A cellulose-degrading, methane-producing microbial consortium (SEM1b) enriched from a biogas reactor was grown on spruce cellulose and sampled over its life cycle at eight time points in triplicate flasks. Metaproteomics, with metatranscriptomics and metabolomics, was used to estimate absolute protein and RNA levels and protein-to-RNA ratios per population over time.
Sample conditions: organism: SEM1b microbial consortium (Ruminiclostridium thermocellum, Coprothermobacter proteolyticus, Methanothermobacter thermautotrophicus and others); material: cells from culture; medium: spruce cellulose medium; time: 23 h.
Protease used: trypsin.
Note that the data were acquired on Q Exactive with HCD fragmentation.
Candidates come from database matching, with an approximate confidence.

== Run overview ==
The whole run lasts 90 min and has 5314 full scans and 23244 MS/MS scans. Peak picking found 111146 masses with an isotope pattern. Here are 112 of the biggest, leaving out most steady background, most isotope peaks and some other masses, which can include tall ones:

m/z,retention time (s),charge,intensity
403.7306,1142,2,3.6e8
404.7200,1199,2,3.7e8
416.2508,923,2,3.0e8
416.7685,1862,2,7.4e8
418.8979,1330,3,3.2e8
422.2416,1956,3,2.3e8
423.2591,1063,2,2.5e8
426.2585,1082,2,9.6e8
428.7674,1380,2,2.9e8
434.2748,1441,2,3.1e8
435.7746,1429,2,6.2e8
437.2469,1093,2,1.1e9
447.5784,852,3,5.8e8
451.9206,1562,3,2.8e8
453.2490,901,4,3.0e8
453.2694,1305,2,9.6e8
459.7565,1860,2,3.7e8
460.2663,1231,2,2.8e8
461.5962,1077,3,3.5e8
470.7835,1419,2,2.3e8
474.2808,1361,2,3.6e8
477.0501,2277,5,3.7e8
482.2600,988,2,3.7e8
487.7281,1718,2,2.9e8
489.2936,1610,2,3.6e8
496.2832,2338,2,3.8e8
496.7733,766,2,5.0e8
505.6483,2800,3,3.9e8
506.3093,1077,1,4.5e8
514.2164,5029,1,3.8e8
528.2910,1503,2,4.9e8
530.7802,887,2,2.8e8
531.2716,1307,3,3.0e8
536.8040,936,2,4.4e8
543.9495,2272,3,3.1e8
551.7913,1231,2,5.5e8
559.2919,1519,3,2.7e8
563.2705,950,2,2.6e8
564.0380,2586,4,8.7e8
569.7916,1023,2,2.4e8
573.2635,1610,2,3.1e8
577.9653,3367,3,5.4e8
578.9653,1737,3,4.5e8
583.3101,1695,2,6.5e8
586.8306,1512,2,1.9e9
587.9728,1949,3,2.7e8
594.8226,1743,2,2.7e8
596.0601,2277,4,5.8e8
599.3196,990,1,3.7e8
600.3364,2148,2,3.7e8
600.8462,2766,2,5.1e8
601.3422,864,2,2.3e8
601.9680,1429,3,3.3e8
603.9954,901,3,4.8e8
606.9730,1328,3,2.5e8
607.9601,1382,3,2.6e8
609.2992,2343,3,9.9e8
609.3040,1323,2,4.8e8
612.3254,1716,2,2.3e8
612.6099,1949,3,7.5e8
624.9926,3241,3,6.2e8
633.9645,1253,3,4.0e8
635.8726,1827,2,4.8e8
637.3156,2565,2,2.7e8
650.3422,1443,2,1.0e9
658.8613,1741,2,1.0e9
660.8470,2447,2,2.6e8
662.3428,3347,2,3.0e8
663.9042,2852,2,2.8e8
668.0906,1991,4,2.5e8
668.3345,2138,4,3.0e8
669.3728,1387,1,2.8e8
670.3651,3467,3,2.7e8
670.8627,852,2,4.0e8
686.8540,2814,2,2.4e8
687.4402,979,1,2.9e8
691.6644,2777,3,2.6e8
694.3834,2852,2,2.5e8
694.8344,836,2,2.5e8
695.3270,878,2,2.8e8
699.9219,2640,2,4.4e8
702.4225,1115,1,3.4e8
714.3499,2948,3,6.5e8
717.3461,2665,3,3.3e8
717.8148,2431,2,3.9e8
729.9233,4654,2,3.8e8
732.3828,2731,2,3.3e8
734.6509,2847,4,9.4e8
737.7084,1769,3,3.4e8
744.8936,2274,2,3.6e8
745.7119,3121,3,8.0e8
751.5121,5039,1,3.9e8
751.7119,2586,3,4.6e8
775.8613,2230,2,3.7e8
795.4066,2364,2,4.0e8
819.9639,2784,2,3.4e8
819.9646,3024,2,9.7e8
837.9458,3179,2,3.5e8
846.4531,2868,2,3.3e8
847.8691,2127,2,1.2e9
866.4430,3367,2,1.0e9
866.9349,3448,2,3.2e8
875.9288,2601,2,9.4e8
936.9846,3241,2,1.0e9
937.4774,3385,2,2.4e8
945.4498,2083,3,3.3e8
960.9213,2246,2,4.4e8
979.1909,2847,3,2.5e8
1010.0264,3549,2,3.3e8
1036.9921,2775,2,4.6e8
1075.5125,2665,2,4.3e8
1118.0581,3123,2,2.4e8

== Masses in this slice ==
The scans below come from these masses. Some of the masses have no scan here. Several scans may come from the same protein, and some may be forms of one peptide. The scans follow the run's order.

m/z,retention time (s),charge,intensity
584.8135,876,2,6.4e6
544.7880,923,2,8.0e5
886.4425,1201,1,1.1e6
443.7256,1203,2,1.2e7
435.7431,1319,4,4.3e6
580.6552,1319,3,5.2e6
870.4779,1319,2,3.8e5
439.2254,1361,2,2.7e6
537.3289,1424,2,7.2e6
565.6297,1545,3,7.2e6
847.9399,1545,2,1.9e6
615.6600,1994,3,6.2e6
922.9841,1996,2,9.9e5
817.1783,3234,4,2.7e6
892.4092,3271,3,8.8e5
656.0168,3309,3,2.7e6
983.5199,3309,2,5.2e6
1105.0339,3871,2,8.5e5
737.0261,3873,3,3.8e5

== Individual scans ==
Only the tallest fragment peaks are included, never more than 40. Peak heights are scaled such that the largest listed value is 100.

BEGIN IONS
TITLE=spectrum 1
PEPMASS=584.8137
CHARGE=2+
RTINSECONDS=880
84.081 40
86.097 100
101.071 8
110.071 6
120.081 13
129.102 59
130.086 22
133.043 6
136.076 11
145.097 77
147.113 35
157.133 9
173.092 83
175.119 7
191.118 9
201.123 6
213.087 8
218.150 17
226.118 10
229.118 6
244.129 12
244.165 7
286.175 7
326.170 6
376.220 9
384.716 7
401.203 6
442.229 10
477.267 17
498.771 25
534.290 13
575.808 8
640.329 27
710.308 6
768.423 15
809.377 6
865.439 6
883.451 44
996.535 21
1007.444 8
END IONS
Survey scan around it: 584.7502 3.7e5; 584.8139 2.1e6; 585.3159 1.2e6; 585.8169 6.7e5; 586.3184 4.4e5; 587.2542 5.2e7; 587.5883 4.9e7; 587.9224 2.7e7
Suggested sequence: TAIDKYTGTAK
Est. probability: 99%
From: CRISPR-associated RAMP protein Csx10 (Cthe_2053, A3DH31, Acetivibrio thermocellus)
Fragment matches: 84.081: imm K-NH3 | 86.097: imm L/I | 129.102: y1-H2O | 130.086: y1-NH3 | 136.076: imm Y | 145.097: a2 | 147.113: y1 | 173.092: b2 | 201.123: y2-NH3 | 218.150: y2 | 229.118: int(ID) | 244.129: int(DK) | 286.175: b3 | 376.220: y4 | 384.716: y7(2+) | 401.203: b4 | 442.229: y8(2+) | 477.267: y5 | 498.771: y9(2+) | 534.290: y10(2+) | 575.808: prec-H2O(2+) | 640.329: y6 | 768.423: y7 | 865.439: y8-H2O | 883.451: y8 | 996.535: y9

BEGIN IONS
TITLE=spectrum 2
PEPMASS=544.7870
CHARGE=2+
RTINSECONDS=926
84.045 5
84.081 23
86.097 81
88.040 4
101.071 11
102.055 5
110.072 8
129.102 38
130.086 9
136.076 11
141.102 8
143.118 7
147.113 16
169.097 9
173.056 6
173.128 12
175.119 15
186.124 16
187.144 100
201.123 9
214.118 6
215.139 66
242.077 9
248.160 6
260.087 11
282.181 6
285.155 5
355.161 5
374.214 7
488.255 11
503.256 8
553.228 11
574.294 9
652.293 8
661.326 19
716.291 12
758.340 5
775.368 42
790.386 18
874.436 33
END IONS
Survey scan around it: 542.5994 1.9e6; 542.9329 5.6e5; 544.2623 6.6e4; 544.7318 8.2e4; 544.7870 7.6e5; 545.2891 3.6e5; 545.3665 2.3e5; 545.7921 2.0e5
Suggested sequence: TLVNSAEAQR
Est. probability: 99%
From: Flagellar hook-associated protein 1 (flgK, A3DHL7, Acetivibrio thermocellus)
Fragment matches: 84.045: imm E-H2O | 86.097: imm L/I | 101.071: imm Q | 102.055: imm E | 175.119: y1 | 186.124: int(VN-CO) | 187.144: a2 | 214.118: int(VN) | 215.139: b2 | 374.214: y3 | 503.256: y4 | 574.294: y5 | 661.326: y6 | 758.340: y7-NH3 | 775.368: y7 | 874.436: y8

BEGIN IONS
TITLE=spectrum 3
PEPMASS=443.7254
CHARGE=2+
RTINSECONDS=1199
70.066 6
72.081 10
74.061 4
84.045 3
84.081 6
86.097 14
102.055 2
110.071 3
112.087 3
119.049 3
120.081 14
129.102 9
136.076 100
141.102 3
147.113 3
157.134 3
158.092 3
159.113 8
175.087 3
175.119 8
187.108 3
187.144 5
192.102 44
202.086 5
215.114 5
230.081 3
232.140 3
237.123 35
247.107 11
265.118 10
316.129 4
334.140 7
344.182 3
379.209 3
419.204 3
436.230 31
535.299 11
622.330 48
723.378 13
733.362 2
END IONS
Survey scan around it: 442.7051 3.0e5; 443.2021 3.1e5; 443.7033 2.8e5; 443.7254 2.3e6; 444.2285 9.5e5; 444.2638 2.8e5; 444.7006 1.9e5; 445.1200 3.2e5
Suggested sequence: YTSVGFGR
Est. probability: 99%
From: CRISPR-associated RAMP protein Csx10 (Cthe_2053, A3DH31, Acetivibrio thermocellus)
Fragment matches: 72.081: imm V | 74.061: imm T | 112.087: imm R-NH3 | 120.081: imm F | 136.076: imm Y | 158.092: y1-NH3 | 159.113: int(SV-CO) | 175.119: y1 | 187.108: int(SV) | 215.114: y2-NH3 | 232.140: y2 | 237.123: a2 | 247.107: b2-H2O | 265.118: b2 | 334.140: b3-H2O | 379.209: y3 | 419.204: y4-NH3 | 436.230: y4 | 535.299: y5 | 622.330: y6 | 723.378: y7

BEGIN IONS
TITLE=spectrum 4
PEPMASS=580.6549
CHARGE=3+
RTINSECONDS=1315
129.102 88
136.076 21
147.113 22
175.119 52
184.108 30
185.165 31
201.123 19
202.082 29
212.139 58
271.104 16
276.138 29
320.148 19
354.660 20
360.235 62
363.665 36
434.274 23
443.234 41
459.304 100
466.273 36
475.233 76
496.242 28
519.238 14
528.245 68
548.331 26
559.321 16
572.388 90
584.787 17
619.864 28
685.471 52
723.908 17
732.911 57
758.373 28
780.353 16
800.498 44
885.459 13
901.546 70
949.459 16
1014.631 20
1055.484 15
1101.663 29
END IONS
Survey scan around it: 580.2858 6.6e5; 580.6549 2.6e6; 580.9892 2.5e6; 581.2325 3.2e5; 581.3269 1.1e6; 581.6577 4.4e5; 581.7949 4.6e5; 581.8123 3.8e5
Suggested sequence: M[Oxidation]KPEHSLTDILVGKR
Est. probability: 99%
From: CRISPR-associated RAMP protein Csx10 (Cthe_2053, A3DH31, Acetivibrio thermocellus)
Fragment matches: 175.119: y1 | 201.123: int(SL) | 212.139: b2-CH4SO | 276.138: b2 | 320.148: b5(2+) | 354.660: b6-H2O(2+) | 360.235: y3 | 363.665: b6(2+) | 459.304: y4 | 519.238: b9-H2O(2+) | 528.245: b9(2+) | 559.321: prec-CH4SO(3+) | 572.388: y5 | 584.787: b10(2+) | 619.864: y11(2+) | 685.471: y6 | 723.908: y13-H2O(2+) | 732.911: y13(2+) | 800.498: y7 | 901.546: y8 | 1014.631: y9 | 1055.484: b9 | 1101.663: y10

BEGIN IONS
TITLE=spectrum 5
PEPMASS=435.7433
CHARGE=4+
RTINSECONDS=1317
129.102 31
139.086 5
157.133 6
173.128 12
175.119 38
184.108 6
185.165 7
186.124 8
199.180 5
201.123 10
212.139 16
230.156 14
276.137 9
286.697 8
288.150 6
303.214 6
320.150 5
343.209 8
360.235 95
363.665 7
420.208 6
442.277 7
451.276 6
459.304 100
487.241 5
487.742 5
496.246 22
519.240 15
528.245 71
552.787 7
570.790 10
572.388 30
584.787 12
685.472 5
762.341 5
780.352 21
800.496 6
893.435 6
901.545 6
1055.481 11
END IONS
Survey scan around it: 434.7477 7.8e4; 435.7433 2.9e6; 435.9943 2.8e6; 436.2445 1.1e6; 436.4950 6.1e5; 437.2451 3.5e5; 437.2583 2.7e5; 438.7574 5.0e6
The same neutral mass as scan 4, at another charge and at about the same time. Shared peaks include that scan's b10(2+), y1, y3, y4, y5, y6, y7 and y8.
Suggested sequence: M[Oxidation]KPEHSLTDILVGKR
Est. probability: 98%
From: CRISPR-associated RAMP protein Csx10 (Cthe_2053, A3DH31, Acetivibrio thermocellus)
Fragment matches: 173.128: int(SL-CO) | 175.119: y1 | 186.124: int(GK) | 201.123: int(SL) | 212.139: b2-CH4SO | 230.156: y4(2+) | 276.137: b2 | 286.697: y5(2+) | 303.214: y2 | 320.150: b5(2+) | 343.209: y3-NH3 | 360.235: y3 | 363.665: b6(2+) | 420.208: b7(2+) | 442.277: y4-NH3 | 451.276: y8(2+) | 459.304: y4 | 519.240: b9-H2O(2+) | 528.245: b9(2+) | 572.388: y5 | 584.787: b10(2+) | 685.472: y6 | 800.496: y7 | 901.545: y8 | 1055.481: b9

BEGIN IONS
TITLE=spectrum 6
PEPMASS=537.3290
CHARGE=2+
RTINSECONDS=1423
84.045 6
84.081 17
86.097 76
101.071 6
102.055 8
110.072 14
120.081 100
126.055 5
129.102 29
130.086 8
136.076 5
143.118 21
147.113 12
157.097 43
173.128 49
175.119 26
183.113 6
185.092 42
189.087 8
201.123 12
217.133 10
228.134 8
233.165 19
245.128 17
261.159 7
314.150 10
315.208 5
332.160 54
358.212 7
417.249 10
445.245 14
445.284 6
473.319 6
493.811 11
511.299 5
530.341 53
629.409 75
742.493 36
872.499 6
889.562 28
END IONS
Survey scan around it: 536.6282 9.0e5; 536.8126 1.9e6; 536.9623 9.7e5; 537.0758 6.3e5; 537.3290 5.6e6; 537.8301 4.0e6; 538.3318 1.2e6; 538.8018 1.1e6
Suggested sequence: SPFIVGGIKR
Est. probability: 99%
From: CRISPR-associated RAMP protein Csx10 (Cthe_2053, A3DH31, Acetivibrio thermocellus)
Fragment matches: 84.081: imm K-NH3 | 86.097: imm L/I | 120.081: imm F | 157.097: a2 | 175.119: y1 | 185.092: b2 | 217.133: int(PF-CO) | 228.134: int(GGI) | 233.165: int(FI-CO) | 245.128: int(PF) | 261.159: int(FI) | 314.150: b3-H2O | 315.208: y6(2+) | 332.160: b3 | 358.212: int(PFI) | 417.249: a4 | 445.245: b4 | 445.284: y8(2+) | 473.319: y4 | 493.811: y9(2+) | 530.341: y5 | 629.409: y6 | 742.493: y7 | 889.562: y8

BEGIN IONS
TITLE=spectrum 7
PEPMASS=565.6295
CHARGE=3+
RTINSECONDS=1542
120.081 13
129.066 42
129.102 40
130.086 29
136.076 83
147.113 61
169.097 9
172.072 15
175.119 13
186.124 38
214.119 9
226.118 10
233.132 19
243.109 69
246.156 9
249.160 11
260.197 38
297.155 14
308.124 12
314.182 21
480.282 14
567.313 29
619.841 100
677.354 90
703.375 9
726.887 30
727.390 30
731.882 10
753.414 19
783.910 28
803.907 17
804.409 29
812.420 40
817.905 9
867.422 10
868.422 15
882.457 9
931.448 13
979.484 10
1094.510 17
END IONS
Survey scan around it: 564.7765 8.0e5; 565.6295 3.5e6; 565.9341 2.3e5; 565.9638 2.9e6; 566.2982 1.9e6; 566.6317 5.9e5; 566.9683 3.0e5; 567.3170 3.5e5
Suggested sequence: AGNVDTRVESVSGYIK
Est. probability: 99%
From: CRISPR-associated RAMP protein Csx10 (Cthe_2053, A3DH31, Acetivibrio thermocellus)
Fragment matches: 129.066: b2 | 129.102: y1-H2O | 130.086: y1-NH3 | 136.076: imm Y | 147.113: y1 | 172.072: int(GN) | 186.124: int(NV-CO) | 214.119: int(NV) | 243.109: b3 | 260.197: y2 | 308.124: int(SGY) | 480.282: y4 | 567.313: y5 | 619.841: y11(2+) | 677.354: y12(2+) | 726.887: y13(2+) | 727.390: y13(2+) 13C | 753.414: y7 | 783.910: y14(2+) | 803.907: y15-NH3(2+) | 804.409: y15-NH3(2+) 13C | 812.420: y15(2+) | 882.457: y8

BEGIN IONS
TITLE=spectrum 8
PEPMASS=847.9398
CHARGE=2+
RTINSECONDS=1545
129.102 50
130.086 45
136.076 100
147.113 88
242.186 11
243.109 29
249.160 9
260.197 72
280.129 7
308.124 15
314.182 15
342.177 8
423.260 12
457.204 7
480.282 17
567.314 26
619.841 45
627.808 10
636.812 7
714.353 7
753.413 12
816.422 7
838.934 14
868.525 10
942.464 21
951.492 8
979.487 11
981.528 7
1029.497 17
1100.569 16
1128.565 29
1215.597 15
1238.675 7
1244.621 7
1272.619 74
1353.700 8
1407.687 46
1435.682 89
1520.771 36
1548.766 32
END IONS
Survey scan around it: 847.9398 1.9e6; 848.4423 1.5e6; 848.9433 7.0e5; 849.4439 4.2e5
The same neutral mass as scan 7, in a different charge state and at about the same time. Recurring here: scan 7's b3, y1, y2, y4, y5, y7 and y11(2+).
Suggested sequence: AGNVDTRVESVSGYIK
Est. probability: 99%
From: CRISPR-associated RAMP protein Csx10 (Cthe_2053, A3DH31, Acetivibrio thermocellus)
Fragment matches: 129.102: y1-H2O | 130.086: y1-NH3 | 136.076: imm Y | 147.113: y1 | 242.186: y2-H2O | 243.109: b3 | 260.197: y2 | 308.124: int(SGY) | 314.182: a4 | 342.177: b4 | 423.260: y3 | 457.204: b5 | 480.282: y4 | 567.314: y5 | 619.841: y11(2+) | 627.808: b13-H2O(2+) | 636.812: b13(2+) | 714.353: b7 | 753.413: y7 | 838.934: prec-H2O(2+) | 942.464: b9 | 981.528: y9 | 1029.497: b10 | 1100.569: a11 | 1128.565: b11 | 1215.597: b12 | 1238.675: y11 | 1244.621: a13 | 1272.619: b13 | 1353.700: y12 | 1407.687: a14 | 1435.682: b14 | 1520.771: a15 | 1548.766: b15

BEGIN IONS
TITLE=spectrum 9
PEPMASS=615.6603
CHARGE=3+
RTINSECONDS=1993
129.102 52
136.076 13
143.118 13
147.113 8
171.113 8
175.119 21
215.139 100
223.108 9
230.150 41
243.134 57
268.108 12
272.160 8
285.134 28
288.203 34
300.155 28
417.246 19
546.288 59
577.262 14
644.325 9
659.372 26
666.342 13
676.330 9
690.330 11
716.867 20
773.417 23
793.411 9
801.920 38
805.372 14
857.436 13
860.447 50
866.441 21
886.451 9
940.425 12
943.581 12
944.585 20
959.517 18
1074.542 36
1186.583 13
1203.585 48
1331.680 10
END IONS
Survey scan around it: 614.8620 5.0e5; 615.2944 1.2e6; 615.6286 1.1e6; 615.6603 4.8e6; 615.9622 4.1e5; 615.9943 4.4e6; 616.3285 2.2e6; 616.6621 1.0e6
Suggested sequence: IEGITKEDVSNIEELR
Est. probability: 99%
From: CRISPR-associated RAMP protein Csx10 (Cthe_2053, A3DH31, Acetivibrio thermocellus)
Fragment matches: 143.118: int(GI-CO) | 171.113: int(GI) | 175.119: y1 | 215.139: a2 | 230.150: int(TK) | 243.134: b2 | 272.160: a3 | 288.203: y2 | 300.155: b3 | 417.246: y3 | 546.288: y4 | 659.372: y5 | 666.342: y11(2+) | 716.867: y12(2+) | 773.417: y6 | 793.411: y14-NH3(2+) | 801.920: y14(2+) | 857.436: y15-H2O(2+) | 860.447: y7 | 866.441: y15(2+) | 886.451: b8 | 959.517: y8 | 1074.542: y9 | 1203.585: y10 | 1331.680: y11

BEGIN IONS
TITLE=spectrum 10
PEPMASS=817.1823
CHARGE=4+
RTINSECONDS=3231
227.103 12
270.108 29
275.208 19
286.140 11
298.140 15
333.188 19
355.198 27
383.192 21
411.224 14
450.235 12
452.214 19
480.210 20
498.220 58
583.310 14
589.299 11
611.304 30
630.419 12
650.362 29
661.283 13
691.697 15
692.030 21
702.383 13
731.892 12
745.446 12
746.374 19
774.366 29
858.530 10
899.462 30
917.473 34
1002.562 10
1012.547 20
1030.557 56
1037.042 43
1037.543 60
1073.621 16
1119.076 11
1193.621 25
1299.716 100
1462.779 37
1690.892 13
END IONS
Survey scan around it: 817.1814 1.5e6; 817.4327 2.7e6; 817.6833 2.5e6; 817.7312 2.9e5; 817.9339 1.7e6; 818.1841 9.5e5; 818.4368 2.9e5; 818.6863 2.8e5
Suggested sequence: no reliable match

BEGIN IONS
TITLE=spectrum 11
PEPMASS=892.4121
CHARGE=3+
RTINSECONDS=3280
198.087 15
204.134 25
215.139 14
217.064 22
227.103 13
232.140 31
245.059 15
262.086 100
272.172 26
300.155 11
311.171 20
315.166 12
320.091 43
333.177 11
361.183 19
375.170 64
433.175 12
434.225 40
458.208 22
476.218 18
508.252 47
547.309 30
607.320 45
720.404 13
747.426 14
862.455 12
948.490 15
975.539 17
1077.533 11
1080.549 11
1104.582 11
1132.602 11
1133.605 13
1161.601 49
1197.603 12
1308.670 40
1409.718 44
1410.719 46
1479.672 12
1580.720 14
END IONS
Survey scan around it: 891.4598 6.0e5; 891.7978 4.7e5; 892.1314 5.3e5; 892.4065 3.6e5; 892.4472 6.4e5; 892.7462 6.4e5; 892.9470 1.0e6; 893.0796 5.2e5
Suggested sequence: DGM[Oxidation]LYSIEAVTGTDEENNIVFEGR
Est. probability: 90%
From: CRISPR-associated RAMP protein Csx10 (Cthe_2053, A3DH31, Acetivibrio thermocellus)
Fragment matches: 232.140: y2 | 300.155: int(EAV) | 320.091: b3 | 361.183: y3 | 433.175: b4 | 508.252: y4 | 607.320: y5 | 720.404: y6 | 948.490: y8 | 1077.533: y9 | 1479.672: y13 | 1580.720: y14

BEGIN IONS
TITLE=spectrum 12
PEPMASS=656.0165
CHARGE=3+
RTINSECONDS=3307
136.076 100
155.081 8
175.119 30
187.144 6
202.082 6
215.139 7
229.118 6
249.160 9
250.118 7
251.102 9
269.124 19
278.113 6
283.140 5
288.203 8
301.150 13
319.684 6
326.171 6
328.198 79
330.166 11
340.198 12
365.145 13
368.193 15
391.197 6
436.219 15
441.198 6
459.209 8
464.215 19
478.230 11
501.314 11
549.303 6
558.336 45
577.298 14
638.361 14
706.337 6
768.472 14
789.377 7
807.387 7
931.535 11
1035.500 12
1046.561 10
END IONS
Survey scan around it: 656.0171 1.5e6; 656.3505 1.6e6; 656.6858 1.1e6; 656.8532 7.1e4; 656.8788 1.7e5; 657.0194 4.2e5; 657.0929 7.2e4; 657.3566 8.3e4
Suggested sequence: VSNYIETLDYIPGNVLR
Est. probability: 99%
From: CRISPR-associated RAMP protein Csx10 (Cthe_2053, A3DH31, Acetivibrio thermocellus)
Fragment matches: 136.076: imm Y | 155.081: int(PG) | 175.119: y1 | 187.144: int(TL-CO) | 202.082: int(SN) | 215.139: int(TL) | 229.118: int(LD) | 250.118: int(NY-CO) | 269.124: int(PGN) | 278.113: int(NY) | 283.140: b3-H2O | 288.203: y2 | 301.150: b3 | 319.684: y6-NH3(2+) | 328.198: y6(2+) | 330.166: int(TLD) | 365.145: int(SNY) | 368.193: int(PGNV) | 391.197: int(NYI) | 436.219: a4 | 459.209: int(ETLD) | 464.215: b4 | 478.230: int(SNYI) | 501.314: y4 | 549.303: a5 | 558.336: y5 | 577.298: b5 | 638.361: y6-NH3 | 706.337: b6 | 768.472: y7 | 789.377: b7-H2O | 807.387: b7 | 931.535: y8 | 1035.500: b9 | 1046.561: y9

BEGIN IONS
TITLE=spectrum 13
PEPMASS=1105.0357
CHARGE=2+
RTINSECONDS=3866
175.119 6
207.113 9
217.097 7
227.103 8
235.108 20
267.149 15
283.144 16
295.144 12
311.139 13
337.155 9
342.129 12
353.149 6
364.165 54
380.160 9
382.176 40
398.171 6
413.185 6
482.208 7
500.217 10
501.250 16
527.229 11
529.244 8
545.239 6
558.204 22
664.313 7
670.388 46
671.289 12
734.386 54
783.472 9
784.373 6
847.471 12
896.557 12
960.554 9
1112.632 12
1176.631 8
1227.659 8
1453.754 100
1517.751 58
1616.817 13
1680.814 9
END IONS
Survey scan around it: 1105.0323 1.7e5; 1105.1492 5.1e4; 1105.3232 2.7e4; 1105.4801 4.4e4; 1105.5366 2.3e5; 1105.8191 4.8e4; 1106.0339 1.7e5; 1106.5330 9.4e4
Suggested sequence: FSFFYPEDTDIIPLTTM[Oxidation]R
Est. probability: 99%
From: CRISPR-associated RAMP protein Csx10 (Cthe_2053, A3DH31, Acetivibrio thermocellus)
Fragment matches: 175.119: y1 | 207.113: a2 | 217.097: b2-H2O | 227.103: int(PE) | 235.108: b2 | 267.149: int(FF-CO) | 283.144: int(FY-CO) | 295.144: int(FF) | 311.139: int(FY) | 342.129: int(PED) | 364.165: b3-H2O | 382.176: b3 | 501.250: a4 | 529.244: b4 | 545.239: int(SFFY) | 558.204: int(PEDTD) | 670.388: y6-CH4SO | 671.289: int(PEDTDI) | 734.386: y6 | 783.472: y7-CH4SO | 847.471: y7 | 896.557: y8-CH4SO | 960.554: y8 | 1112.632: y10-CH4SO | 1176.631: y10 | 1227.659: y11-CH4SO | 1453.754: y13-CH4SO | 1517.751: y13 | 1616.817: y14-CH4SO | 1680.814: y14

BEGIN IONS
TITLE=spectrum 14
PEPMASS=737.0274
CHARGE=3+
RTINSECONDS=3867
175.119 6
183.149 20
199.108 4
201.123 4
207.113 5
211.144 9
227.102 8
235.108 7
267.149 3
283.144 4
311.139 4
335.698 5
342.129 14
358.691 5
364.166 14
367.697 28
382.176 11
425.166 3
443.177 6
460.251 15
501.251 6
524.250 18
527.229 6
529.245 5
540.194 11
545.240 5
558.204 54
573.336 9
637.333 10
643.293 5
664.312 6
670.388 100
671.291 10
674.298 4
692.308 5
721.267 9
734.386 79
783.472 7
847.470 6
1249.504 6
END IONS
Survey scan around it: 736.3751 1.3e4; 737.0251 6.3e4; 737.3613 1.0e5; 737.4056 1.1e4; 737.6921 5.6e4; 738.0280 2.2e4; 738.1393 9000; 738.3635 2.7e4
Same neutral mass as scan 13, in a different charge state and at about the same time. Recurring here: scan 13's b2, b3, b4, y1, y6 and y7.
Suggested sequence: FSFFYPEDTDIIPLTTM[Oxidation]R
Est. probability: 99%
From: CRISPR-associated RAMP protein Csx10 (Cthe_2053, A3DH31, Acetivibrio thermocellus)
Fragment matches: 175.119: y1 | 207.113: a2 | 235.108: b2 | 335.698: y6-CH4SO(2+) | 342.129: int(PED) | 358.691: y6-H2O(2+) | 364.166: b3-H2O | 367.697: y6(2+) | 382.176: b3 | 443.177: int(PEDT) | 460.251: y4-CH4SO | 501.251: a4 | 524.250: y4 | 529.245: b4 | 545.240: int(SFFY) | 558.204: int(PEDTD) | 573.336: y5-CH4SO | 637.333: y5 | 664.312: a5 | 670.388: y6-CH4SO | 671.291: int(PEDTDI) | 674.298: b5-H2O | 692.308: b5 | 734.386: y6 | 783.472: y7-CH4SO | 847.470: y7 | 1249.504: b10

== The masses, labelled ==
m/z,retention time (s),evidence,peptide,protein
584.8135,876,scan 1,TAIDKYTGTAK,CRISPR-associated RAMP protein Csx10 (A3DH31)
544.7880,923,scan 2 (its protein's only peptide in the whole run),TLVNSAEAQR,flgK (rests on one peptide)
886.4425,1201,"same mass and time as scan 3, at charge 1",YTSVGFGR,CRISPR-associated RAMP protein Csx10 (A3DH31)
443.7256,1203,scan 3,YTSVGFGR,CRISPR-associated RAMP protein Csx10 (A3DH31)
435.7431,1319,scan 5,M[Oxidation]KPEHSLTDILVGKR,CRISPR-associated RAMP protein Csx10 (A3DH31)
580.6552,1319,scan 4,M[Oxidation]KPEHSLTDILVGKR,CRISPR-associated RAMP protein Csx10 (A3DH31)
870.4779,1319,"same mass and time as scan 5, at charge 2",M[Oxidation]KPEHSLTDILVGKR,CRISPR-associated RAMP protein Csx10 (A3DH31)
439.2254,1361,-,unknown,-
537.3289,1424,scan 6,SPFIVGGIKR,CRISPR-associated RAMP protein Csx10 (A3DH31)
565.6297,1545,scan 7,AGNVDTRVESVSGYIK,CRISPR-associated RAMP protein Csx10 (A3DH31)
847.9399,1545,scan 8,AGNVDTRVESVSGYIK,CRISPR-associated RAMP protein Csx10 (A3DH31)
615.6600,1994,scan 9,IEGITKEDVSNIEELR,CRISPR-associated RAMP protein Csx10 (A3DH31)
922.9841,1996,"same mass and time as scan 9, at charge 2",IEGITKEDVSNIEELR,CRISPR-associated RAMP protein Csx10 (A3DH31)
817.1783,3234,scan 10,unknown,-
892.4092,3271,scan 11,DGM[Oxidation]LYSIEAVTGTDEENNIVFEGR,CRISPR-associated RAMP protein Csx10 (A3DH31)
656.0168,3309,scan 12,VSNYIETLDYIPGNVLR,CRISPR-associated RAMP protein Csx10 (A3DH31)
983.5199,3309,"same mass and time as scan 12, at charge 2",VSNYIETLDYIPGNVLR,CRISPR-associated RAMP protein Csx10 (A3DH31)
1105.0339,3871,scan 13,FSFFYPEDTDIIPLTTM[Oxidation]R,CRISPR-associated RAMP protein Csx10 (A3DH31)
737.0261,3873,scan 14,FSFFYPEDTDIIPLTTM[Oxidation]R,CRISPR-associated RAMP protein Csx10 (A3DH31)

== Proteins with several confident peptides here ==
- Scans 1, 3, 4, 5, 6, 7, 8, 9, 11, 12, 13 and 14: 9 peptides of CRISPR-associated RAMP protein Csx10 (Cthe_2053, A3DH31, Acetivibrio thermocellus). These scans cover residues 21-47, 103-120, 123-137, 145-160, 175-225 and 229-236 of its 415 residues.